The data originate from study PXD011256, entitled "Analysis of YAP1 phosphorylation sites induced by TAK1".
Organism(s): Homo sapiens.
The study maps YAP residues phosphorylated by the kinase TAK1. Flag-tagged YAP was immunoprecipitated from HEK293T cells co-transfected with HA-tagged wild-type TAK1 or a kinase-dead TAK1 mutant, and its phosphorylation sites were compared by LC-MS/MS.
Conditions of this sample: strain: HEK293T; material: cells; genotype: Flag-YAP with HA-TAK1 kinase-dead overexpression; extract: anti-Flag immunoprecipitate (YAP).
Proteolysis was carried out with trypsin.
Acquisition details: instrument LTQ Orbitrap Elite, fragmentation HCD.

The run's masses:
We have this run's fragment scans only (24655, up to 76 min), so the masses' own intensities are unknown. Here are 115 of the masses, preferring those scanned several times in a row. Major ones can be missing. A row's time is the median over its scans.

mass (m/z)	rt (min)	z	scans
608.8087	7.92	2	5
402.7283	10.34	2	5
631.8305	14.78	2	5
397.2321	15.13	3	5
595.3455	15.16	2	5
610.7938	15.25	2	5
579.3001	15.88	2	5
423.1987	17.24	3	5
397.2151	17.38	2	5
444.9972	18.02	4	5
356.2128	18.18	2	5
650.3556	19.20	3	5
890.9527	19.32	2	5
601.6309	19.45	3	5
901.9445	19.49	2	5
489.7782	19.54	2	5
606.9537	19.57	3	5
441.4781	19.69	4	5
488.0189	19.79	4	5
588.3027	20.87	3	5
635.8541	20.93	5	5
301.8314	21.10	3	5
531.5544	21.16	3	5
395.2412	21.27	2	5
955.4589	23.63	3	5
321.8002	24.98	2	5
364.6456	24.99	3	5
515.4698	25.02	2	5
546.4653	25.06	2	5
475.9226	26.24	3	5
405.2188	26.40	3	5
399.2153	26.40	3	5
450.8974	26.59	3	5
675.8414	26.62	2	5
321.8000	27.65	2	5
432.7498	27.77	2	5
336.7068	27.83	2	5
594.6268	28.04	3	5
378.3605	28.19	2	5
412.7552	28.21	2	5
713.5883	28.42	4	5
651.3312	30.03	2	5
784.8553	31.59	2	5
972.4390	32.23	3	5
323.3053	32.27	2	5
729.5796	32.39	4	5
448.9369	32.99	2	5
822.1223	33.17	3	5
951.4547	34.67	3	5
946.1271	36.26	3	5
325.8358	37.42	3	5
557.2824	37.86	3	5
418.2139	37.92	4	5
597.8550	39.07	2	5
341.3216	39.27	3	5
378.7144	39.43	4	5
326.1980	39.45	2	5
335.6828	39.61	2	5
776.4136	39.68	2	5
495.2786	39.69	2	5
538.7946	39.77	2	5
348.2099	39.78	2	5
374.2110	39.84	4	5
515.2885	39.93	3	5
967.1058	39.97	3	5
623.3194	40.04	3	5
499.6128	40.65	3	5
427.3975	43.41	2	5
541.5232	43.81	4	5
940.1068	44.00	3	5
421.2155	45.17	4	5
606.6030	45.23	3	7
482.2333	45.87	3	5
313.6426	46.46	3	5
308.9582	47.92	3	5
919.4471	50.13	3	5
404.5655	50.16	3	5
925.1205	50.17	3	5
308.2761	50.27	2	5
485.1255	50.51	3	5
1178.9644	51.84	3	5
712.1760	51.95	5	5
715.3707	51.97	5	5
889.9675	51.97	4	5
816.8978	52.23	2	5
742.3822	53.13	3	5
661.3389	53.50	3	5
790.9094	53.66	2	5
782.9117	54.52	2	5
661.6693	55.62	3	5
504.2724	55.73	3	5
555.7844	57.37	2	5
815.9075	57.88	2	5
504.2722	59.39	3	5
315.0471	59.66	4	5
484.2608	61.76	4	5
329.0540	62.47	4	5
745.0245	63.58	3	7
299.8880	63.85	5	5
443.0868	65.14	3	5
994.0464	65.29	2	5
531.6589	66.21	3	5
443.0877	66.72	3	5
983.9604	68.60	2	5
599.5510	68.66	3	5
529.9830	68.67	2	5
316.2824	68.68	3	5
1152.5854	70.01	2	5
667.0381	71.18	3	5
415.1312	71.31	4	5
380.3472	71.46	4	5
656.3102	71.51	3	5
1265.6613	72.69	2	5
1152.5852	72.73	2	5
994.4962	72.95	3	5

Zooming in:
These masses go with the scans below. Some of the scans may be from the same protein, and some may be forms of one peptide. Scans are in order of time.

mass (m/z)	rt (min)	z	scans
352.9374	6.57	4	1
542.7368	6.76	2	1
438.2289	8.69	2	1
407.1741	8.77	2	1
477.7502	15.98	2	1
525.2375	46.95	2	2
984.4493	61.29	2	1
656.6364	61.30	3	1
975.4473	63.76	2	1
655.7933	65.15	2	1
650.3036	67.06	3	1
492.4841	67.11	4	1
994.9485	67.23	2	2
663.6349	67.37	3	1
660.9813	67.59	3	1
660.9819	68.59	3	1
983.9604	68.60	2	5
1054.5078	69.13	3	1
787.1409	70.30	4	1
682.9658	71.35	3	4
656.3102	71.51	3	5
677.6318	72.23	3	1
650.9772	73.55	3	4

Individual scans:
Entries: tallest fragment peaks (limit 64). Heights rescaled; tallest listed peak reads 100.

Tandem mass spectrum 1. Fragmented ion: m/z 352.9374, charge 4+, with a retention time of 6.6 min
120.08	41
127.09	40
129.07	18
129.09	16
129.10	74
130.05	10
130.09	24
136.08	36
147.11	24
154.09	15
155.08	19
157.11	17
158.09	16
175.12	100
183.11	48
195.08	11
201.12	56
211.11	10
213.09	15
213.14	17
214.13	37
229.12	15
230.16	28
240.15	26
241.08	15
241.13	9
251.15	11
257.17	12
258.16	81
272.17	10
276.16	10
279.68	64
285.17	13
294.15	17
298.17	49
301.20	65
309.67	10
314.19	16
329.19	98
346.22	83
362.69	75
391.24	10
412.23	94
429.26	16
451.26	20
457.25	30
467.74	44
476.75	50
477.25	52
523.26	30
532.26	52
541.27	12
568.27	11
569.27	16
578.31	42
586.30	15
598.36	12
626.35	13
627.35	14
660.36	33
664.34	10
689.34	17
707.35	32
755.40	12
Peak annotations:
imm. Y: 136.08
y1-H2O: 157.11
y1-NH3: 158.09
y1: 175.12
int EV-CO: 201.12
int EV-H2O: 211.11
int EV: 229.12
a2: 230.16
b2-H2O: 240.15
b2-NH3: 241.13
b2: 258.16
y4^2+: 298.17
a3: 301.20
y2-NH3: 314.19
b3: 329.19
y5^2+: 362.69
y6^2+: 412.23
a4: 429.26
b4: 457.25
y7-H2O^2+: 467.74
y7^2+: 476.75
y3-NH3: 477.25
y8-NH3^2+: 532.26
b5-NH3: 569.27
y4-NH3: 578.31
b5: 586.30
y5-NH3: 707.35
Candidate peptides:
1) RTAQEVETYRR (prob. 99%)
Protein: Probable ATP-dependent RNA helicase DDX5 (DDX5, P17844)

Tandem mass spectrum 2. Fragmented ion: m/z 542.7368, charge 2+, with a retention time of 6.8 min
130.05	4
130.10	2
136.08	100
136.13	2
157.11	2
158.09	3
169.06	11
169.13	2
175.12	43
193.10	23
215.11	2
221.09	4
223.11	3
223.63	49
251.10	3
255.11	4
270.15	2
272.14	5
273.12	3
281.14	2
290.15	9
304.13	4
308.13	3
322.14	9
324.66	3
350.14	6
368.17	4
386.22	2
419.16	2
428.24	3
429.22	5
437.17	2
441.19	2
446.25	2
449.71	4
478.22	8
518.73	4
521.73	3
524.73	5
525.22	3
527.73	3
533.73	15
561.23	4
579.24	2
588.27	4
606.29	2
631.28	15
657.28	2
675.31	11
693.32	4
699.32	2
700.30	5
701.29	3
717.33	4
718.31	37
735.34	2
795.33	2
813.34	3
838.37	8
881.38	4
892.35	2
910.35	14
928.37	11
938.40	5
Peak annotations:
b1: 130.05
imm. Y: 136.08
y1-H2O: 157.11
y1-NH3: 158.09
b2-H2O: 169.06
y1: 175.12
int GY-CO: 193.10
int GY: 221.09
int YS-CO: 223.11
int YS: 251.10
y2-H2O: 272.14
y2-NH3: 273.12
y4^2+: 281.14
y2: 290.15
int GYS: 308.13
a3: 322.14
y5^2+: 324.66
b3: 350.14
y6^2+: 368.17
b4-H2O: 419.16
y3-H2O: 428.24
y3-NH3: 429.22
b4: 437.17
y7-NH3^2+: 441.19
y3: 446.25
y7^2+: 449.71
y8^2+: 478.22
precursor-H2O^2+: 533.73
y5-NH3: 631.28
y6-H2O: 717.33
y6-NH3: 718.31
y6: 735.34
b7: 795.33
y7-NH3: 881.38
b8-H2O: 892.35
b8: 910.35
y8-NH3: 938.40
Candidate peptides:
1) (ac)-SGYSSDRDR (prob. 99%)
Protein: Probable ATP-dependent RNA helicase DDX5 (DDX5, P17844)

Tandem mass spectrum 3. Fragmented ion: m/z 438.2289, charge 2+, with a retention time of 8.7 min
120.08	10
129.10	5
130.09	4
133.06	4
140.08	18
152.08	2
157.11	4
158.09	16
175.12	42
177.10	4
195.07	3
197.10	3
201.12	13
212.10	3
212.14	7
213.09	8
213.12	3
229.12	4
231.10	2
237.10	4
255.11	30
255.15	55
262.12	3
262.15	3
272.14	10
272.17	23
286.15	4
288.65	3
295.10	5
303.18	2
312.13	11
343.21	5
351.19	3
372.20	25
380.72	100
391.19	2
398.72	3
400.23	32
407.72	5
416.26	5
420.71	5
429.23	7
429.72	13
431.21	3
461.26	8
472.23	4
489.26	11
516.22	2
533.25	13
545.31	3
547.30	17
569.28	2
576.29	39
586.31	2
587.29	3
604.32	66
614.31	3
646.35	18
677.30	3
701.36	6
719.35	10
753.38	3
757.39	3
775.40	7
Peak annotations:
imm. F: 120.08
y1-H2O: 157.11
y1-NH3: 158.09
y1: 175.12
b2-NH3: 255.11
y2-NH3: 255.15
int GFG: 262.12
b2: 272.14
y2: 272.17
b3-NH3: 312.13
y3: 343.21
y7-NH3^2+: 372.20
y7^2+: 380.72
y4: 400.23
precursor-H2O^2+: 429.23
precursor-NH3^2+: 429.72
b5-NH3: 516.22
b5: 533.25
y5: 547.30
y6: 604.32
Candidate peptides:
1) DRGFGAPR (prob. 99%)
Protein: Probable ATP-dependent RNA helicase DDX5 (DDX5, P17844)

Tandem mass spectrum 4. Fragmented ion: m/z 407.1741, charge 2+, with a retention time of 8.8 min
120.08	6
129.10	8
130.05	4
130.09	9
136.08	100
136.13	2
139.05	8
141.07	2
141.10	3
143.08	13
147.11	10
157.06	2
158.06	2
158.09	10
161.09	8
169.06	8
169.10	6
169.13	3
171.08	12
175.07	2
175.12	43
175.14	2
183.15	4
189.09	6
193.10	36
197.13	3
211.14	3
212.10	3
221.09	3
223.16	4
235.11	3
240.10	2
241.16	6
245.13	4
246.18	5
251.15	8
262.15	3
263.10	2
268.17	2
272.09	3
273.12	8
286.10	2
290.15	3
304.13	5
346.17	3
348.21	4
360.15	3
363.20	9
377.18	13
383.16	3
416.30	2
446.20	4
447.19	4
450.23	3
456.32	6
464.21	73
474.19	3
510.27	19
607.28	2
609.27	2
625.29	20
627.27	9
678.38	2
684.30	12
Against scan 2, the neutral mass is about 271.13 Da lighter. Shared peaks include that scan's b1, y1 and y2. Moved by the same mass: scan 2's y6 to 464.21 (y4 here).
Peak annotations:
b1: 130.05
imm. Y: 136.08
int SS-H2O: 157.06
y1-NH3: 158.09
b2-H2O: 169.06
int SS: 175.07
y1: 175.12
int GY-CO: 193.10
int GY: 221.09
y2-NH3: 273.12
y2: 290.15
y3-NH3: 360.15
y3: 377.18
y4-H2O: 446.20
y4-NH3: 447.19
y4: 464.21
y5-H2O: 609.27
y5: 627.27
y6: 684.30
Candidate peptides:
1) (ac)-SGYSSDR (prob. 99%)
Protein: Probable ATP-dependent RNA helicase DDX5 (DDX5, P17844)

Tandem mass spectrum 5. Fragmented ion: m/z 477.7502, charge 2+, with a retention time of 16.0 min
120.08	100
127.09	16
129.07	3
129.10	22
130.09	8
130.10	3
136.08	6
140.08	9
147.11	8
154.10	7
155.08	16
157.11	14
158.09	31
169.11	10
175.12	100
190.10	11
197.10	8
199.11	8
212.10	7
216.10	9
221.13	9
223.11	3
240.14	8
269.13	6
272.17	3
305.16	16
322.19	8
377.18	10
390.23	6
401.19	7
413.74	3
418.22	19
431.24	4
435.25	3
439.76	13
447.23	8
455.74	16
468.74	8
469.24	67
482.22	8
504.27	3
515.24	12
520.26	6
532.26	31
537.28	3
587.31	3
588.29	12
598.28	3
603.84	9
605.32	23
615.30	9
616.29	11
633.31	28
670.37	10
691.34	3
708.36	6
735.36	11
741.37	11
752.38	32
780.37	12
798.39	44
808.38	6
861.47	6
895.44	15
Peak annotations:
imm. F: 120.08
y1-H2O: 157.11
y1-NH3: 158.09
y1: 175.12
b2-NH3: 197.10
int NT: 216.10
y2-NH3: 305.16
y2: 322.19
a4: 390.23
b4-NH3: 401.19
b4: 418.22
precursor-H2O^2+: 468.74
precursor-NH3^2+: 469.24
a5: 504.27
b5-NH3: 515.24
y4-NH3: 520.26
b5: 532.26
y4: 537.28
a6: 605.32
b6-H2O: 615.30
b6-NH3: 616.29
b6: 633.31
y6: 741.37
y7: 798.39
Candidate peptides:
1) RGGFNTFR (prob. 99%)
Protein: Probable ATP-dependent RNA helicase DDX5 (DDX5, P17844)

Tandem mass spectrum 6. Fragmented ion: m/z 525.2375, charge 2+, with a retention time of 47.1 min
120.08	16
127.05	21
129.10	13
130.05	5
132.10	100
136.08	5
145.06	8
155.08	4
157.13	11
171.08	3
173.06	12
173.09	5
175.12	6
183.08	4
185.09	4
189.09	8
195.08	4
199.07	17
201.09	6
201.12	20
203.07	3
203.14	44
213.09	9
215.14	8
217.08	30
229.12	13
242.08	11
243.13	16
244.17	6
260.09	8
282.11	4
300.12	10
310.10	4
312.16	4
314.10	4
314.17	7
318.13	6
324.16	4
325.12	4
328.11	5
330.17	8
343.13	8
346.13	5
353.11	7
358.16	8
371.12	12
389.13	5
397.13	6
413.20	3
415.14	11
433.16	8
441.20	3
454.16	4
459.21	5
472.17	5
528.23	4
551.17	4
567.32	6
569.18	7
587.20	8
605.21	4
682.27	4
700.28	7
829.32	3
Peak annotations:
y1: 132.10
a2: 145.06
b2: 173.06
y2: 203.14
b3-H2O: 242.08
b3: 260.09
int SET-H2O: 300.12
int TDL-H2O: 312.16
y3-H2O: 314.17
int SET: 318.13
int ETD-H2O: 328.11
int TDL: 330.17
int ETD: 346.13
int DLE: 358.16
b4-H2O: 371.12
b4: 389.13
int DSET: 433.16
int ETDL: 459.21
b5-H2O: 472.17
b6-H2O: 587.20
b6: 605.21
b7-H2O: 700.28
b8-H2O: 829.32
Candidate peptides:
1) GDSETDLEAL (prob. 99%)
Protein: Transcriptional coactivator YAP1 (YAP1, P46937)

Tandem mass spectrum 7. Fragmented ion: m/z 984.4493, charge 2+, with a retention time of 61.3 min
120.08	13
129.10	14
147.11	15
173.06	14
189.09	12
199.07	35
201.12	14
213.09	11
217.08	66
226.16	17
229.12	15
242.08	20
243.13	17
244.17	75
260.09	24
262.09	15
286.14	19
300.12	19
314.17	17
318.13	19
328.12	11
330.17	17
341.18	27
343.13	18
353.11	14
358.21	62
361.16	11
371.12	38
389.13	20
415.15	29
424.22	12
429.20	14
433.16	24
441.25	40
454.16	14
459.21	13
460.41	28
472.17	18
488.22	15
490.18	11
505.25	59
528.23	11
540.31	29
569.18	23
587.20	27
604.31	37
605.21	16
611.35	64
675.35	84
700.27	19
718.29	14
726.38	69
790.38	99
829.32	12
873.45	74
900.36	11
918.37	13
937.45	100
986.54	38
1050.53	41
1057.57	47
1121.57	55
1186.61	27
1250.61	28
Relative to scan 6, the neutral mass is about 918.42 Da heavier. The peaks in common include scan 6's b2, b3, b4 and b6. Moved by the same mass: that scan's y1 to 1050.53 (y9 here), y2 to 1121.57 (y10 here).
Peak annotations:
imm. F: 120.08
y1-H2O: 129.10
y1: 147.11
b2: 173.06
int SE-CO: 189.09
int SE-H2O: 199.07
int DL-CO: 201.12
int SE: 217.08
y2-H2O: 226.16
int DL: 229.12
b3-H2O: 242.08
int LE: 243.13
y2: 244.17
b3: 260.09
int M(ox)N: 262.09
int N(deam)AV: 286.14
int SET-H2O: 300.12
int LEA: 314.17
int SET: 318.13
int TDL: 330.17
y3-NH3: 341.18
y3: 358.21
int VM(ox)N: 361.16
b4-H2O: 371.12
b4: 389.13
int DLEA: 429.20
int DSET: 433.16
y4-CH4SO: 441.25
int ETDL: 459.21
b5-H2O: 472.17
y4-NH3: 488.22
b5: 490.18
y4: 505.25
y5-CH4SO: 540.31
b6-H2O: 587.20
y5: 604.31
b6: 605.21
y6-CH4SO: 611.35
y6: 675.35
b7-H2O: 700.27
b7: 718.29
y7-CH4SO: 726.38
y7: 790.38
b8-H2O: 829.32
y8-CH4SO: 873.45
b9-H2O: 900.36
b9: 918.37
y8: 937.45
y9-CH4SO: 986.54
y9: 1050.53
y10-CH4SO: 1057.57
y10: 1121.57
y11-CH4SO: 1186.61
y11: 1250.61
Candidate peptides:
1) GDSETDLEALFN(deam)AVM(ox)NPK (prob. 99%)
Protein: Transcriptional coactivator YAP1 (YAP1, P46937)

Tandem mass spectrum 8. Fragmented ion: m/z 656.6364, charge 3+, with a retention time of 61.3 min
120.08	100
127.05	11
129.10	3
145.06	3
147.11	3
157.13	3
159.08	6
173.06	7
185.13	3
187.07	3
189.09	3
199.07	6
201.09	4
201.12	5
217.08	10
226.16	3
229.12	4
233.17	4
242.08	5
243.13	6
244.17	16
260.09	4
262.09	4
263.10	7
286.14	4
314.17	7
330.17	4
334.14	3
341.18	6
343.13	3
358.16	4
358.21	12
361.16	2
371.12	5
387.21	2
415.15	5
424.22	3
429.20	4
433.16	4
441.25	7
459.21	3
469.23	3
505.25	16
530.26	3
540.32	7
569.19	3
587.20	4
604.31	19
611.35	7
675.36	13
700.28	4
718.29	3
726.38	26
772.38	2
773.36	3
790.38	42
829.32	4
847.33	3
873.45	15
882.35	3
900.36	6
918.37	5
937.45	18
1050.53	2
Same neutral mass as scan 7, in a different charge state and at about the same time. The peaks in common include scan 7's y2, y3, y4, y5, y6, y7, y8 and y9.
Peak annotations:
imm. F: 120.08
y1-H2O: 129.10
a2: 145.06
y1: 147.11
int AL-CO: 157.13
int N(deam)A-CO: 159.08
b2: 173.06
int AL: 185.13
int N(deam)A: 187.07
int SE-CO: 189.09
int SE-H2O: 199.07
int EA: 201.09
int DL-CO: 201.12
int SE: 217.08
y2-H2O: 226.16
int DL: 229.12
b3-H2O: 242.08
int LE: 243.13
y2: 244.17
b3: 260.09
int M(ox)N: 262.09
int FN(deam): 263.10
int N(deam)AV: 286.14
int LEA: 314.17
int TDL: 330.17
int FN(deam)A: 334.14
y3-NH3: 341.18
int DLE: 358.16
y3: 358.21
int VM(ox)N: 361.16
b4-H2O: 371.12
int DLEA: 429.20
int DSET: 433.16
y4-CH4SO: 441.25
int ETDL: 459.21
y8^2+: 469.23
y4: 505.25
y5-CH4SO: 540.32
b6-H2O: 587.20
y5: 604.31
y6-CH4SO: 611.35
y6: 675.36
b7-H2O: 700.28
b7: 718.29
y7-CH4SO: 726.38
y7-NH3: 773.36
y7: 790.38
b8-H2O: 829.32
b8: 847.33
y8-CH4SO: 873.45
b9-H2O: 900.36
b9: 918.37
y8: 937.45
y9: 1050.53
Candidate peptides:
1) GDSETDLEALFN(deam)AVM(ox)NPK (prob. 99%)
Protein: Transcriptional coactivator YAP1 (YAP1, P46937)

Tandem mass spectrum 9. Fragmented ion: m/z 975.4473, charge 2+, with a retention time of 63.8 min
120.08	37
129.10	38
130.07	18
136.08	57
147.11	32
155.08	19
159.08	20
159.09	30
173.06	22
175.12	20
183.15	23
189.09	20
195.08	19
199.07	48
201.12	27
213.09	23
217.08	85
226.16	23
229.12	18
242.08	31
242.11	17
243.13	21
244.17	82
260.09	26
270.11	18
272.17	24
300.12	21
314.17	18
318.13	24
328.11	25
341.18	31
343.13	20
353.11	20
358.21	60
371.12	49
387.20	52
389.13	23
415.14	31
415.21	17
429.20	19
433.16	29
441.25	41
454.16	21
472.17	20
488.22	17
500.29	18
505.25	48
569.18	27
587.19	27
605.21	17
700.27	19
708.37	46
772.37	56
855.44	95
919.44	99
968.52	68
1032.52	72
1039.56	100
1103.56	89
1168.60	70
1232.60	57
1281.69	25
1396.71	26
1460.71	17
Relative to scan 7, this peptide measures about 18.00 Da lighter. Shared peaks include scan 7's b2, b3, b4, b6, y1, y2, y3 and y4. Shifted by that mass: scan 7's y7 to 772.37, y8 to 919.44, y9 to 1032.52, y10 to 1103.56, y11 to 1232.60.
Peak annotations:
imm. F: 120.08
y1-H2O: 129.10
y1: 147.11
b2: 173.06
int SE-CO: 189.09
int SE-H2O: 199.07
int DL-CO: 201.12
int SE: 217.08
y2-H2O: 226.16
int DL: 229.12
b3-H2O: 242.08
int LE: 243.13
y2: 244.17
b3: 260.09
int SET-H2O: 300.12
int LEA: 314.17
int SET: 318.13
y3-NH3: 341.18
y3: 358.21
b4-H2O: 371.12
b4: 389.13
int DLEA: 429.20
int DSET: 433.16
y4-CH4SO: 441.25
b5-H2O: 472.17
y4-NH3: 488.22
y4: 505.25
b6-H2O: 587.19
b6: 605.21
y7-CH4SO: 708.37
y7: 772.37
y8-CH4SO: 855.44
y8: 919.44
y9-CH4SO: 968.52
y9: 1032.52
y10-CH4SO: 1039.56
y10: 1103.56
y11-CH4SO: 1168.60
y11: 1232.60
y12-CH4SO: 1281.69
y13-CH4SO: 1396.71
y13: 1460.71
Candidate peptides:
1) GDSETDLEALFN(-nh3)AVM(ox)NPK (prob. 70%)
Protein: Transcriptional coactivator YAP1 (YAP1, P46937), if the peptide is right

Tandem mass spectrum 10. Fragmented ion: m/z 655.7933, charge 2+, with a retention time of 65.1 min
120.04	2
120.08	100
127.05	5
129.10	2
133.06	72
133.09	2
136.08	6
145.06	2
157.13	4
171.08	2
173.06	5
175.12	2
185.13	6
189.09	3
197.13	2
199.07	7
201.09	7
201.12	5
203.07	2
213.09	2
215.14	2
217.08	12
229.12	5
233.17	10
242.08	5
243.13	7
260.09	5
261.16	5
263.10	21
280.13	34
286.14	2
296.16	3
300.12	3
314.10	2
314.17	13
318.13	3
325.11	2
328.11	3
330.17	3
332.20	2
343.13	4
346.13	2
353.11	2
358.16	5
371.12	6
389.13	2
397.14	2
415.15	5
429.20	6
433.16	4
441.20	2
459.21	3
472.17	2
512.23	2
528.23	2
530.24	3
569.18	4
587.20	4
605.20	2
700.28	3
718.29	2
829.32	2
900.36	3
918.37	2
Relative to scan 6, this peptide measures about 261.11 Da heavier. Recurring here: scan 6's b2, b3, b4 and b6.
Peak annotations:
imm. F: 120.08
y1: 133.06
a2: 145.06
int AL-CO: 157.13
b2: 173.06
int AL: 185.13
int SE-CO: 189.09
int SE-H2O: 199.07
int EA: 201.09
int DL-CO: 201.12
int DS: 203.07
int LE-CO: 215.14
int SE: 217.08
int DL: 229.12
int LF-CO: 233.17
b3-H2O: 242.08
int LE: 243.13
b3: 260.09
int LF: 261.16
y2-NH3: 263.10
y2: 280.13
int LEA-H2O: 296.16
int SET-H2O: 300.12
int LEA: 314.17
int SET: 318.13
int TDL: 330.17
int ALF: 332.20
int ETD: 346.13
int DLE: 358.16
b4-H2O: 371.12
b4: 389.13
int DLEA: 429.20
int DSET: 433.16
int ETDL: 459.21
b5-H2O: 472.17
b6-H2O: 587.20
b6: 605.20
b7-H2O: 700.28
b7: 718.29
b8-H2O: 829.32
b9-H2O: 900.36
b9: 918.37
Candidate peptides:
1) GDSETDLEALFN (prob. 99%)
Protein: Transcriptional coactivator YAP1 (YAP1, P46937)

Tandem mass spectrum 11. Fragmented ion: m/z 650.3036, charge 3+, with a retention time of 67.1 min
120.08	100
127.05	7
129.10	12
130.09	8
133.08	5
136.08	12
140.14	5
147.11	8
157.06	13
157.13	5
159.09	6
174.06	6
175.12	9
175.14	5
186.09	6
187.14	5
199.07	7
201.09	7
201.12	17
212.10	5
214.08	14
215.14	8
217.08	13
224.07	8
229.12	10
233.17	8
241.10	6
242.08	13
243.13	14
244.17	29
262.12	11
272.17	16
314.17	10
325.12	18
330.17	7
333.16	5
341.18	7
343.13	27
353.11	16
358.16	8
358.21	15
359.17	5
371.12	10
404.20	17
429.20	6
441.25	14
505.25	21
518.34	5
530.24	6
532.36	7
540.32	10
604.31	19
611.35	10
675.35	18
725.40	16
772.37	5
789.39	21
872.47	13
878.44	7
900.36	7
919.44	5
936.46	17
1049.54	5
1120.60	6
Peak annotations:
imm. F: 120.08
a2: 127.05
y1-H2O: 129.10
y1-NH3: 130.09
y1: 147.11
int NA: 186.09
int SE-H2O: 199.07
int EA: 201.09
int DL-CO: 201.12
int NP: 212.10
a3: 214.08
int LE-CO: 215.14
int SE: 217.08
b3-H2O: 224.07
int DL: 229.12
b3: 242.08
int LE: 243.13
y2: 244.17
int FN: 262.12
int LEA: 314.17
int TDL: 330.17
int FNA: 333.16
y3-NH3: 341.18
a4: 343.13
b4-H2O: 353.11
int DLE: 358.16
y3: 358.21
b4: 371.12
int DLEA: 429.20
y4-CH4SO: 441.25
y4: 505.25
y5-CH4SO: 540.32
y5: 604.31
y6-CH4SO: 611.35
y6: 675.35
y7-CH4SO: 725.40
y7-NH3: 772.37
y7: 789.39
y8-CH4SO: 872.47
b9: 900.36
y8-NH3: 919.44
y8: 936.46
y9: 1049.54
Candidate peptides:
1) GD(-h2o)SETDLEALFNAVM(ox)NPK (prob. 45%)
2) GDS(-h2o)ETDLEALFNAVM(ox)NPK (prob. 35%)
Protein: Transcriptional coactivator YAP1 (YAP1, P46937), if the peptide is right

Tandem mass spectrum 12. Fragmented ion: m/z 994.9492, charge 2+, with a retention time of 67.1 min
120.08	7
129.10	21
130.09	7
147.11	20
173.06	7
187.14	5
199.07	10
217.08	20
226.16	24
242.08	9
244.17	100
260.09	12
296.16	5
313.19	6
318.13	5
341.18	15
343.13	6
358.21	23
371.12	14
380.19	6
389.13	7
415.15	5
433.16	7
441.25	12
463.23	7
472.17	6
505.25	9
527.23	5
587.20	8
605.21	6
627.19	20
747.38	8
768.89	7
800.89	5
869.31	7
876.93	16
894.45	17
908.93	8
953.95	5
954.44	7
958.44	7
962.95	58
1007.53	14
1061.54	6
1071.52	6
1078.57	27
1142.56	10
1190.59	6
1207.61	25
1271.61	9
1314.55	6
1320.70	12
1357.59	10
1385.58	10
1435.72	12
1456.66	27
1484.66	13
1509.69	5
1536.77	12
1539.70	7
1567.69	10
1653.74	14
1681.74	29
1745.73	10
Peak annotations: no assignments
Candidate peptides: unknown

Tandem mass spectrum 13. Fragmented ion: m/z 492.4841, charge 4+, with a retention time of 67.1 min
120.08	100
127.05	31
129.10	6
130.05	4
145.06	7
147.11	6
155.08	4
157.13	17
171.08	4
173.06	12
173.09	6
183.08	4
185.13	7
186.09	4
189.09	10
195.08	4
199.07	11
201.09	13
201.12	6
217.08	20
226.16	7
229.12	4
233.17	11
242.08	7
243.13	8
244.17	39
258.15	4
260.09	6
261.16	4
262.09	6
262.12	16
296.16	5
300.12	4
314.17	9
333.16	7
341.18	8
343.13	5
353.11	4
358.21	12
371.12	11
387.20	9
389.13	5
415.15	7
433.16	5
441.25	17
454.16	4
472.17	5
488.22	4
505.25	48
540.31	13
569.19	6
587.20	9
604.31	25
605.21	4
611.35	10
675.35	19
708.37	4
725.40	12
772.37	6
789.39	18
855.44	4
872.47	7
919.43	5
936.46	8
Against scan 7, this peptide measures about 0.98 Da lighter. Shared peaks include scan 7's b4, b6, y1, y2, y3, y4, y5 and y6. Shifted by that mass: scan 7's y7 to 789.39, y8 to 936.46.
Peak annotations:
imm. F: 120.08
y1-H2O: 129.10
a2: 145.06
y1: 147.11
int AL-CO: 157.13
b2: 173.06
int EA-CO: 173.09
int EA-H2O: 183.08
int AL: 185.13
int NA: 186.09
int SE-CO: 189.09
int SE-H2O: 199.07
int EA: 201.09
int DL-CO: 201.12
int SE: 217.08
y2-H2O: 226.16
int DL: 229.12
int LF-CO: 233.17
b3-H2O: 242.08
int LE: 243.13
y2: 244.17
b3: 260.09
int LF: 261.16
int M(ox)N: 262.09
int FN: 262.12
int LEA-H2O: 296.16
int LEA: 314.17
int FNA: 333.16
y3-NH3: 341.18
y3: 358.21
b4-H2O: 371.12
b4: 389.13
int DSET: 433.16
y4-CH4SO: 441.25
b5-H2O: 472.17
y4: 505.25
y5-CH4SO: 540.31
b6-H2O: 587.20
y5: 604.31
b6: 605.21
y6-CH4SO: 611.35
y6: 675.35
y7-CH4SO: 725.40
y7-NH3: 772.37
y7: 789.39
y8-CH4SO: 872.47
y8-NH3: 919.43
y8: 936.46
Candidate peptides:
1) GDSETDLEALFNAVM(ox)NPK (prob. 99%)
Protein: Transcriptional coactivator YAP1 (YAP1, P46937)

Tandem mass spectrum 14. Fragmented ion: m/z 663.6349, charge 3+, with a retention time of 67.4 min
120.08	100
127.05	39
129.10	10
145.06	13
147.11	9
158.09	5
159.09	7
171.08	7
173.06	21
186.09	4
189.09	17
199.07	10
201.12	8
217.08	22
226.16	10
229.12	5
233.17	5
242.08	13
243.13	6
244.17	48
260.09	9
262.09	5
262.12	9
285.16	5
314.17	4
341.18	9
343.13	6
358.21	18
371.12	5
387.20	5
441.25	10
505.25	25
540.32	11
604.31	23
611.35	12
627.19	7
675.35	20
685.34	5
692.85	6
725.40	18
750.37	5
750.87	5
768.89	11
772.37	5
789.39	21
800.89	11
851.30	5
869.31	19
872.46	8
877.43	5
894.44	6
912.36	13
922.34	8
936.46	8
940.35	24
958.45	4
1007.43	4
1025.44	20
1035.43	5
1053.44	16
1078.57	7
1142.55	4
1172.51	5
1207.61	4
Compared with scan 13, the neutral mass is about 21.98 Da heavier. The peaks in common include scan 13's y1, y2, y3, y4, y5, y6, y7 and y8. Shifted by that mass: that scan's b6 to 627.19.
Peak annotations:
imm. F: 120.08
y1-H2O: 129.10
a2: 145.06
y1: 147.11
int NA-CO: 158.09
b2: 173.06
int NA: 186.09
int SE-CO: 189.09
int SE-H2O: 199.07
int SE: 217.08
y2-H2O: 226.16
b3-H2O: 242.08
int LE: 243.13
y2: 244.17
b3: 260.09
int M(ox)N: 262.09
int FN: 262.12
int NAV: 285.16
int LEA: 314.17
y3-NH3: 341.18
y3: 358.21
b4-H2O: 371.12
y4-CH4SO: 441.25
y4: 505.25
y5-CH4SO: 540.32
y5: 604.31
y6-CH4SO: 611.35
b6: 627.19
y6: 675.35
y7-CH4SO: 725.40
y14-CH4SO^2+: 768.89
y7-NH3: 772.37
y7: 789.39
y14^2+: 800.89
b8-H2O: 851.30
b8: 869.31
y8-CH4SO: 872.46
a9: 912.36
b9-H2O: 922.34
y8: 936.46
b9: 940.35
a10: 1025.44
b10-H2O: 1035.43
b10: 1053.44
Candidate peptides:
1) GDSETDLEALFNAVM(ox)NPK with a sodium ion in place of a proton (+21.982 Da); the site is not settled (prob. 90%)
Protein: Transcriptional coactivator YAP1 (YAP1, P46937)

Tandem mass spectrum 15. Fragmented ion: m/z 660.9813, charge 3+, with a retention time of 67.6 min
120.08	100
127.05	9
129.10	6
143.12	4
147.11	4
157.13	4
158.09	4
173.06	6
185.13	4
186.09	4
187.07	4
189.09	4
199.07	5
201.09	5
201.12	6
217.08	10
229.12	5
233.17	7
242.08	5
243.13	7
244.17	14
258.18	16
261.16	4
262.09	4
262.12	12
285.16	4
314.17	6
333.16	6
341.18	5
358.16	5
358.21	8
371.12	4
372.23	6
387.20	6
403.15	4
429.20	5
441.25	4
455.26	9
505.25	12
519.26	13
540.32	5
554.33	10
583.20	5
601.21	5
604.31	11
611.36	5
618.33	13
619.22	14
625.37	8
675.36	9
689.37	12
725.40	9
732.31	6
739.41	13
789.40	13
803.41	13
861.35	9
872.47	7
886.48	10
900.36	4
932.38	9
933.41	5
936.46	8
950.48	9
Peak annotations:
imm. F: 120.08
y1-H2O: 129.10
y1: 147.11
int AL-CO: 157.13
int NA-CO: 158.09
b2: 173.06
int AL: 185.13
int NA: 186.09
int SE-CO: 189.09
int SE-H2O: 199.07
int EA: 201.09
int SE: 217.08
int LF-CO: 233.17
b3-H2O: 242.08
int D(me)L: 243.13
y2: 244.17
int LF: 261.16
int M(ox)N: 262.09
int FN: 262.12
int NAV: 285.16
int LEA: 314.17
int FNA: 333.16
y3-NH3: 341.18
y3: 358.21
b4-H2O: 371.12
y4-CH4SO: 441.25
y4: 505.25
y5-CH4SO: 540.32
b6-H2O: 601.21
y5: 604.31
y6-CH4SO: 611.36
b6: 619.22
y6: 675.36
y7-CH4SO: 725.40
b7: 732.31
y7: 789.40
b8: 861.35
y8-CH4SO: 872.47
b9: 932.38
y8: 936.46
Candidate peptides:
1) GDSETD(me)LEALFNAVM(ox)NPK (prob. 45%)
2) GDSE(me)TDLEALFNAVM(ox)NPK (prob. 40%)
Protein: Transcriptional coactivator YAP1 (YAP1, P46937)

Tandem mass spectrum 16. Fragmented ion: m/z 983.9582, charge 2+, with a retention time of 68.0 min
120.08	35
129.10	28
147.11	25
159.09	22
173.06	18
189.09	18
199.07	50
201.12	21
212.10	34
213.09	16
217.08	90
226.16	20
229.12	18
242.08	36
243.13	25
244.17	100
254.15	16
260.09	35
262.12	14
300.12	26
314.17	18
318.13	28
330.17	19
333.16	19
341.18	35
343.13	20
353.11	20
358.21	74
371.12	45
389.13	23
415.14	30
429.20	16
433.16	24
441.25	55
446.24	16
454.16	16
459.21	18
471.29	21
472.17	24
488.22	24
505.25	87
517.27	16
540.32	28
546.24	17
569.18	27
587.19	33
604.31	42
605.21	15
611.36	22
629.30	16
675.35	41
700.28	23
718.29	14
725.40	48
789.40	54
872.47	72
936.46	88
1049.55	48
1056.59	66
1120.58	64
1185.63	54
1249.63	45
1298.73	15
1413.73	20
The same neutral mass as scan 13, at another charge. Shared peaks include scan 13's y1, y2, y3, y4, y5, y6, y7 and y8.
Peak annotations:
imm. F: 120.08
y1-H2O: 129.10
y1: 147.11
b2: 173.06
int SE-CO: 189.09
int SE-H2O: 199.07
int DL-CO: 201.12
int NP: 212.10
int SE: 217.08
y2-H2O: 226.16
int DL: 229.12
b3-H2O: 242.08
int LE: 243.13
y2: 244.17
b3: 260.09
int LEA: 314.17
int TDL: 330.17
int FNA: 333.16
y3-NH3: 341.18
y3: 358.21
b4-H2O: 371.12
b4: 389.13
int DLEA: 429.20
int DSET: 433.16
y4-CH4SO: 441.25
int ALFN: 446.24
int ETDL: 459.21
b5-H2O: 472.17
y4-NH3: 488.22
y4: 505.25
y5-CH4SO: 540.32
b6-H2O: 587.19
y5: 604.31
b6: 605.21
y6-CH4SO: 611.36
y6: 675.35
b7-H2O: 700.28
b7: 718.29
y7-CH4SO: 725.40
y7: 789.40
y8-CH4SO: 872.47
y8: 936.46
y9: 1049.55
y10-CH4SO: 1056.59
y10: 1120.58
y11-CH4SO: 1185.63
y11: 1249.63
Candidate peptides:
1) GDSETDLEALFNAVM(ox)NPK (prob. 99%)
Protein: Transcriptional coactivator YAP1 (YAP1, P46937)

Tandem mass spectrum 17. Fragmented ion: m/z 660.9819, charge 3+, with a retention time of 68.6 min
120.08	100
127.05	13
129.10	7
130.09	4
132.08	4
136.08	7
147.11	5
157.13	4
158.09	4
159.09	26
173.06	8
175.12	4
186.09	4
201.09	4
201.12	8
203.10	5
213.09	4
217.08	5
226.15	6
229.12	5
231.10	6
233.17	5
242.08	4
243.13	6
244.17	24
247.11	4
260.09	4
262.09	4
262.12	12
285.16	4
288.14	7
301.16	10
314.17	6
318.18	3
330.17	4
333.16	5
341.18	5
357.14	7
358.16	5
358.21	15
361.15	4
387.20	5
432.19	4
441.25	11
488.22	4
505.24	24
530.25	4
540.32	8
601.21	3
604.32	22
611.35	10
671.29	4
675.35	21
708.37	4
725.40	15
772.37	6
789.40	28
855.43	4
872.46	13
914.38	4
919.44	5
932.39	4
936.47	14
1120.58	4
Peak annotations:
imm. F: 120.08
y1-H2O: 129.10
y1-NH3: 130.09
y1: 147.11
int NA-CO: 158.09
b2: 173.06
int NA: 186.09
int EA: 201.09
int DL-CO: 201.12
int SE(me)-CO: 203.10
int SE(me)-H2O: 213.09
int TD: 217.08
y2-H2O: 226.15
int DL: 229.12
int SE(me): 231.10
b3-H2O: 242.08
int LE: 243.13
y2: 244.17
int VM(ox): 247.11
b3: 260.09
int M(ox)N: 262.09
int FN: 262.12
int NAV: 285.16
int LEA: 314.17
int TDL: 330.17
int FNA: 333.16
y3-NH3: 341.18
int DLE: 358.16
y3: 358.21
int VM(ox)N: 361.15
int NAVM(ox): 432.19
y4-CH4SO: 441.25
y4-NH3: 488.22
y4: 505.24
y5-CH4SO: 540.32
b6-H2O: 601.21
y5: 604.32
y6-CH4SO: 611.35
y6: 675.35
y7-CH4SO: 725.40
y7-NH3: 772.37
y7: 789.40
y8-CH4SO: 872.46
b9-H2O: 914.38
y8-NH3: 919.44
b9: 932.39
y8: 936.47
y10: 1120.58
Candidate peptides:
1) GDSE(me)TDLEALFNAVM(ox)NPK (prob. 40%)
2) GDSETD(me)LEALFNAVM(ox)NPK (prob. 40%)
Protein: Transcriptional coactivator YAP1 (YAP1, P46937)

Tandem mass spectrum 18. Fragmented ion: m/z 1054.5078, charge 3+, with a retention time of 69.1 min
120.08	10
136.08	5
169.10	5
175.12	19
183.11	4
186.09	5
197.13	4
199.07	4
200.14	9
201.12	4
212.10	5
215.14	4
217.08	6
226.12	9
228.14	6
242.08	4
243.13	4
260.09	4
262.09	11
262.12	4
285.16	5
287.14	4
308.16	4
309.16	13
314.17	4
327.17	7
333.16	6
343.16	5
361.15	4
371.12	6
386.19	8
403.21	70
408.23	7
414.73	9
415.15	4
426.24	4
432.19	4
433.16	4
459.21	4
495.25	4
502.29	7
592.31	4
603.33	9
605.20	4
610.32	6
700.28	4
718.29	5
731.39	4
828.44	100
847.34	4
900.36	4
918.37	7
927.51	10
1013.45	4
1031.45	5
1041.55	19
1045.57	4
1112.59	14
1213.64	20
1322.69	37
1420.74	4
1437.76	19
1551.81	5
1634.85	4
Against scan 16, the neutral mass is about 1194.60 Da heavier. Recurring here: scan 16's b3, b6 and b7.
Peak annotations:
imm. F: 120.08
y1: 175.12
int TV-H2O: 183.11
int NA: 186.09
int VP: 197.13
int SE-H2O: 199.07
int TV: 201.12
int NP: 212.10
int SE: 217.08
int PQ: 226.12
b3-H2O: 242.08
y4-NH3^2+: 243.13
b3: 260.09
int M(ox)N: 262.09
int FN: 262.12
int NAV: 285.16
int TAN: 287.14
int PQT-H2O: 309.16
int LEA: 314.17
int PQT: 327.17
int FNA: 333.16
b4-H2O: 371.12
y3-NH3: 386.19
y3: 403.21
y7^2+: 414.73
int VPQT: 426.24
int NAVM(ox): 432.19
int DSET: 433.16
int ETDL: 459.21
y4: 502.29
y5: 603.33
b6: 605.20
b7-H2O: 700.28
b7: 718.29
y6: 731.39
y7: 828.44
b8: 847.34
b9-H2O: 900.36
b9: 918.37
y8: 927.51
b10-H2O: 1013.45
b10: 1031.45
y9: 1041.55
y10: 1112.59
y11: 1213.64
Candidate peptides:
1) GDSETDLEALFNAVM(ox)NPKTANVPQTVPMR (prob. 90%)
Protein: Transcriptional coactivator YAP1 (YAP1, P46937)

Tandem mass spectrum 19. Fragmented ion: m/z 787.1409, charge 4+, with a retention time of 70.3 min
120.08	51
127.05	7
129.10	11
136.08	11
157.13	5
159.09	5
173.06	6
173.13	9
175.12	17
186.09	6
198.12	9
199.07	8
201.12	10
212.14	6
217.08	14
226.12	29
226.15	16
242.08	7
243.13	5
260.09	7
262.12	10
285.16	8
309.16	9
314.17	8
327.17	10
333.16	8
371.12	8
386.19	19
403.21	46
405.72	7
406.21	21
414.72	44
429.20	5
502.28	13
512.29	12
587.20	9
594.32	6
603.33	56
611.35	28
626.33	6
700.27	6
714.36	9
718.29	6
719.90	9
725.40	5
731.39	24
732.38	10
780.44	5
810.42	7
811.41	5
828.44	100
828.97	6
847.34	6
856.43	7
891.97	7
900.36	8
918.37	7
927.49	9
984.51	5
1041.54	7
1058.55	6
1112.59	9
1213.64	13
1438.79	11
Relative to scan 18, the neutral mass is about 15.97 Da lighter. Recurring here: scan 18's y3, y4, y5, y6, y7, y7^2+, y10 and y11.
Peak annotations:
imm. F: 120.08
b2: 173.06
int TV-CO: 173.13
y1: 175.12
int NA: 186.09
int PQ-CO: 198.12
int SE-H2O: 199.07
int TV: 201.12
int SE: 217.08
int PQ: 226.12
int PK: 226.15
b3-H2O: 242.08
y4-NH3^2+: 243.13
b3: 260.09
int FN: 262.12
int NAV: 285.16
int PQT-H2O: 309.16
int LEA: 314.17
int PQT: 327.17
int FNA: 333.16
b4-H2O: 371.12
y3-NH3: 386.19
y3: 403.21
y7-H2O^2+: 405.72
y7-NH3^2+: 406.21
y7^2+: 414.72
int DLEA: 429.20
y4: 502.28
int PKTAN: 512.29
b6-H2O: 587.20
y5: 603.33
int PKTANV: 611.35
b7-H2O: 700.27
y6-NH3: 714.36
b7: 718.29
y13^2+: 719.90
y6: 731.39
y7-H2O: 810.42
y7-NH3: 811.41
y7: 828.44
b8: 847.34
y16^2+: 891.97
b9-H2O: 900.36
b9: 918.37
y17^2+: 927.49
y18^2+: 984.51
y10: 1112.59
y11: 1213.64
y13: 1438.79
Candidate peptides:
1) GDSETDLEALFNAVMNPKTANVPQTVPMR (prob. 99%)
Protein: Transcriptional coactivator YAP1 (YAP1, P46937)

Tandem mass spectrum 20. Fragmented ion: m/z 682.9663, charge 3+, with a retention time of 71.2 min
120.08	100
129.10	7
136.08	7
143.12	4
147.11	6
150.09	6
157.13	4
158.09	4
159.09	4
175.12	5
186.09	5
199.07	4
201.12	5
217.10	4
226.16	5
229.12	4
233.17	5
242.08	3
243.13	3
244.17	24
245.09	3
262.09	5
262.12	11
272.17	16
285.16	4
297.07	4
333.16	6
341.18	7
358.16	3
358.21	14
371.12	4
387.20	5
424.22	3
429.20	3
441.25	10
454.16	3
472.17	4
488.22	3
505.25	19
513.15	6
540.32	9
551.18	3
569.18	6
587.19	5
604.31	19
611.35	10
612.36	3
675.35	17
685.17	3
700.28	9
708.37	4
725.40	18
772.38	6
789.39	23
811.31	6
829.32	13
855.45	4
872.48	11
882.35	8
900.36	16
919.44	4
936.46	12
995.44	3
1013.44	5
Relative to scan 13, this peptide measures about 79.97 Da heavier. Shared peaks include scan 13's y1, y2, y3, y4, y5, y6, y7 and y8. Shifted by that mass: that scan's b6 to 685.17.
Peak annotations:
imm. F: 120.08
y1-H2O: 129.10
y1: 147.11
int NA-CO: 158.09
int NA: 186.09
int DL-CO: 201.12
y2-H2O: 226.16
int DL: 229.12
b3-H3PO4: 242.08
int LE: 243.13
y2: 244.17
int M(ox)N: 262.09
int FN: 262.12
int NAV: 285.16
int FNA: 333.16
y3-NH3: 341.18
int DLE: 358.16
y3: 358.21
b4-H3PO4: 371.12
int DLEA: 429.20
y4-CH4SO: 441.25
b5-H3PO4: 472.17
y4-NH3: 488.22
y4: 505.25
y5-CH4SO: 540.32
b6-H3PO4: 587.19
y5: 604.31
y6-CH4SO: 611.35
y6: 675.35
b6: 685.17
b7-H3PO4: 700.28
y7-CH4SO: 725.40
y7-NH3: 772.38
y7: 789.39
b8-H3PO4: 829.32
b9-H3PO4: 900.36
y8-NH3: 919.44
y8: 936.46
y17^2+: 995.44
b10-H3PO4: 1013.44
Candidate peptides:
1) GDS(ph)ETDLEALFNAVM(ox)NPK (prob. 75%)
2) GDSET(ph)DLEALFNAVM(ox)NPK (prob. 15%)
Protein: Transcriptional coactivator YAP1 (YAP1, P46937)

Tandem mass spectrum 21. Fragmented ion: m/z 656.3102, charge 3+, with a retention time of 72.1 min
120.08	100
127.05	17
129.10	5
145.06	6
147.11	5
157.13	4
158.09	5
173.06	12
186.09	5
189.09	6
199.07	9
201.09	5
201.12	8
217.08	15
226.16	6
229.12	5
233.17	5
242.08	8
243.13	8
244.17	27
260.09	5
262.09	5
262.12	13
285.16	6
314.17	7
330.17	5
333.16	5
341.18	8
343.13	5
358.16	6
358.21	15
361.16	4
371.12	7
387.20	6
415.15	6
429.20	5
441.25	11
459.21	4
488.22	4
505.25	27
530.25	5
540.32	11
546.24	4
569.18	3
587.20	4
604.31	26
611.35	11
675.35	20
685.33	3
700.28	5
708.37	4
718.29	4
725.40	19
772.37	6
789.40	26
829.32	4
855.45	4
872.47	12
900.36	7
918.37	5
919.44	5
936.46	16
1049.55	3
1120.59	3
Same neutral mass as scan 13, at another charge, but 5 min later. Shared peaks include scan 13's y1, y2, y3, y4, y5, y6, y7 and y8.
Peak annotations:
imm. F: 120.08
y1-H2O: 129.10
a2: 145.06
y1: 147.11
int NA-CO: 158.09
b2: 173.06
int NA: 186.09
int SE-CO: 189.09
int SE-H2O: 199.07
int EA: 201.09
int DL-CO: 201.12
int SE: 217.08
y2-H2O: 226.16
int DL: 229.12
b3-H2O: 242.08
int LE: 243.13
y2: 244.17
b3: 260.09
int M(ox)N: 262.09
int FN: 262.12
int NAV: 285.16
int LEA: 314.17
int TDL: 330.17
int FNA: 333.16
y3-NH3: 341.18
int DLE: 358.16
y3: 358.21
int VM(ox)N: 361.16
b4-H2O: 371.12
int DLEA: 429.20
y4-CH4SO: 441.25
int ETDL: 459.21
y4-NH3: 488.22
y4: 505.25
y5-CH4SO: 540.32
b6-H2O: 587.20
y5: 604.31
y6-CH4SO: 611.35
y6: 675.35
b7-H2O: 700.28
b7: 718.29
y7-CH4SO: 725.40
y7-NH3: 772.37
y7: 789.40
b8-H2O: 829.32
y8-CH4SO: 872.47
b9-H2O: 900.36
b9: 918.37
y8-NH3: 919.44
y8: 936.46
y9: 1049.55
y10: 1120.59
Candidate peptides:
1) GDSETDLEALFNAVM(ox)NPK (prob. 99%)
Protein: Transcriptional coactivator YAP1 (YAP1, P46937)

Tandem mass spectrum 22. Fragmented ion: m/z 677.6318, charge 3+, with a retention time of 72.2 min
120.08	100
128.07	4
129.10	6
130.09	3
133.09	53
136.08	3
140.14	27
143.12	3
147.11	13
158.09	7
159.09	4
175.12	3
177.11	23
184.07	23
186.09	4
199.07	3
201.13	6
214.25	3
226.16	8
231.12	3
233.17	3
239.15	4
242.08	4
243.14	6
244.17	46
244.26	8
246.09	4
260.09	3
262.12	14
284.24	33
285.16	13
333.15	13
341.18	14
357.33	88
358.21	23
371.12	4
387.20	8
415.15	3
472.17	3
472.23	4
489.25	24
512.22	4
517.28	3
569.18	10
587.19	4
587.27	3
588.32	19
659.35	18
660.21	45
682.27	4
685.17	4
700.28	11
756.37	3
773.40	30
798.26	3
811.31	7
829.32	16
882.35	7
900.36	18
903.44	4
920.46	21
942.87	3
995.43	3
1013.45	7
Compared with scan 21, this peptide measures about 63.96 Da heavier. Recurring here: scan 21's b3, y1, y2 and y3.
Peak annotations:
imm. F: 120.08
y1-H2O: 129.10
y1-NH3: 130.09
y1: 147.11
int NA-CO: 158.09
int NA: 186.09
y2-H2O: 226.16
int VM: 231.12
b3-H2O: 242.08
int LE: 243.14
y2: 244.17
int MN: 246.09
b3: 260.09
int FN: 262.12
int NAV: 285.16
int FNA: 333.15
y3-NH3: 341.18
y3: 358.21
b4-H2O: 371.12
y7^2+: 387.20
b5-H3PO4: 472.17
y4-NH3: 472.23
y4: 489.25
y9^2+: 517.28
b6-H3PO4: 587.19
y5: 588.32
y6: 659.35
b6: 685.17
b7-H3PO4: 700.28
y7-NH3: 756.37
y7: 773.40
b7: 798.26
b8-H3PO4: 829.32
b9-H3PO4: 900.36
y8-NH3: 903.44
y8: 920.46
b10-H3PO4: 1013.45
Candidate peptides:
1) GDSET(ph)DLEALFNAVMNPK (prob. 55%)
2) GDS(ph)ETDLEALFNAVMNPK (prob. 45%)
Protein: Transcriptional coactivator YAP1 (YAP1, P46937)

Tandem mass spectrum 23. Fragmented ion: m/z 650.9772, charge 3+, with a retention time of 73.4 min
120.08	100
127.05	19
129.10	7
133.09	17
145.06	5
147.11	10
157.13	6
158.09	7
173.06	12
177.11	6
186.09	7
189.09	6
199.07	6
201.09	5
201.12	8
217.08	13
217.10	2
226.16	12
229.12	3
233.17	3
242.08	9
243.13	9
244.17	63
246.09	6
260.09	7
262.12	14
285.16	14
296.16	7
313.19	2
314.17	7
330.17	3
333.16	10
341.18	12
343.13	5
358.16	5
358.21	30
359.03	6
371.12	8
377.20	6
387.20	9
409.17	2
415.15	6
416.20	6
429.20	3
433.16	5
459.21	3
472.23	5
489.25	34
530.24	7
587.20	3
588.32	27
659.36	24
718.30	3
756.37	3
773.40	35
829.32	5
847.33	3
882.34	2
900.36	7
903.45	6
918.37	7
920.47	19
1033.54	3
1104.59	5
Against scan 16, the neutral mass is about 15.99 Da lighter. The peaks in common include scan 16's b2, b3, b7, y1, y2 and y3. Moved by the same mass: scan 16's y4 to 489.25, y5 to 588.32, y6 to 659.36, y7 to 773.40, y8 to 920.47.
Peak annotations:
imm. F: 120.08
y1-H2O: 129.10
a2: 145.06
y1: 147.11
int NA-CO: 158.09
b2: 173.06
int NA: 186.09
int SE-CO: 189.09
int SE-H2O: 199.07
int EA: 201.09
int DL-CO: 201.12
int SE: 217.08
y2-H2O: 226.16
int DL: 229.12
b3-H2O: 242.08
int LE: 243.13
y2: 244.17
int MN: 246.09
b3: 260.09
int FN: 262.12
int NAV: 285.16
int LEA-H2O: 296.16
int LEA: 314.17
int TDL: 330.17
int FNA: 333.16
y3-NH3: 341.18
int DLE: 358.16
y3: 358.21
b4-H2O: 371.12
y7^2+: 387.20
int NAVM: 416.20
int DLEA: 429.20
int DSET: 433.16
int ETDL: 459.21
y4-NH3: 472.23
y4: 489.25
b6-H2O: 587.20
y5: 588.32
y6: 659.36
b7: 718.30
y7-NH3: 756.37
y7: 773.40
b8-H2O: 829.32
b8: 847.33
b9-H2O: 900.36
y8-NH3: 903.45
b9: 918.37
y8: 920.47
y9: 1033.54
y10: 1104.59
Candidate peptides:
1) GDSETDLEALFNAVMNPK (prob. 99%)
Protein: Transcriptional coactivator YAP1 (YAP1, P46937)

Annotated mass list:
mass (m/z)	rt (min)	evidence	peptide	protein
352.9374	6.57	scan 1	RTAQEVETYRR	DDX5
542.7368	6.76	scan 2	(ac)-SGYSSDRDR	DDX5
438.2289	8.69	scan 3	DRGFGAPR	DDX5
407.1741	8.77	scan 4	(ac)-SGYSSDR	DDX5
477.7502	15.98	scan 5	RGGFNTFR	DDX5
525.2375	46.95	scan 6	GDSETDLEAL	YAP1
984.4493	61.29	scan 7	GDSETDLEALFN(deam)AVM(ox)NPK	YAP1
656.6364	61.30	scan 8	GDSETDLEALFN(deam)AVM(ox)NPK	YAP1
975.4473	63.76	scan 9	GDSETDLEALFN(-nh3)AVM(ox)NPK (uncertain)	YAP1, if the peptide is right
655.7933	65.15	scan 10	GDSETDLEALFN	YAP1
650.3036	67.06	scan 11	GD(-h2o)SETDLEALFNAVM(ox)NPK (only a guess)	YAP1, if the peptide is right
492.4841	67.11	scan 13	GDSETDLEALFNAVM(ox)NPK	YAP1
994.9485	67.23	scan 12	unknown	-
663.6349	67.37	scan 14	GDSETDLEALFNAVM(ox)NPK with a sodium ion in place of a proton (+21.982 Da) (unlocalised)	YAP1
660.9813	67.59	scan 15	GDSETD(me)LEALFNAVM(ox)NPK (site uncertain)	YAP1
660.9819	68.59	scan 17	GDSE(me)TDLEALFNAVM(ox)NPK (site uncertain)	YAP1
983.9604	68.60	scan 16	GDSETDLEALFNAVM(ox)NPK	YAP1
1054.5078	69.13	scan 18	GDSETDLEALFNAVM(ox)NPKTANVPQTVPMR	YAP1
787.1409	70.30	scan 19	GDSETDLEALFNAVMNPKTANVPQTVPMR	YAP1
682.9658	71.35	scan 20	GDS(ph)ETDLEALFNAVM(ox)NPK (site uncertain)	YAP1
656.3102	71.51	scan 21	GDSETDLEALFNAVM(ox)NPK	YAP1
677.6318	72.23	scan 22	GDSET(ph)DLEALFNAVMNPK (site uncertain)	YAP1
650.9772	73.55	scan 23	GDSETDLEALFNAVMNPK	YAP1

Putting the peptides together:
- Scans 1, 2, 3, 4 and 5: 5 peptides of Probable ATP-dependent RNA helicase DDX5 (DDX5, P17844). These scans cover residues 2-10, 13-20, 68-78 and 502-509 of its 614 residues.
- Scans 6, 7, 8, 10, 13, 14, 15, 16, 17, 18, 19, 20, 21, 22 and 23: 4 peptides of Transcriptional coactivator YAP1 (YAP1, P46937). These scans cover residues 59-87 of its 504 residues. Scans 9 and 11 may belong here too.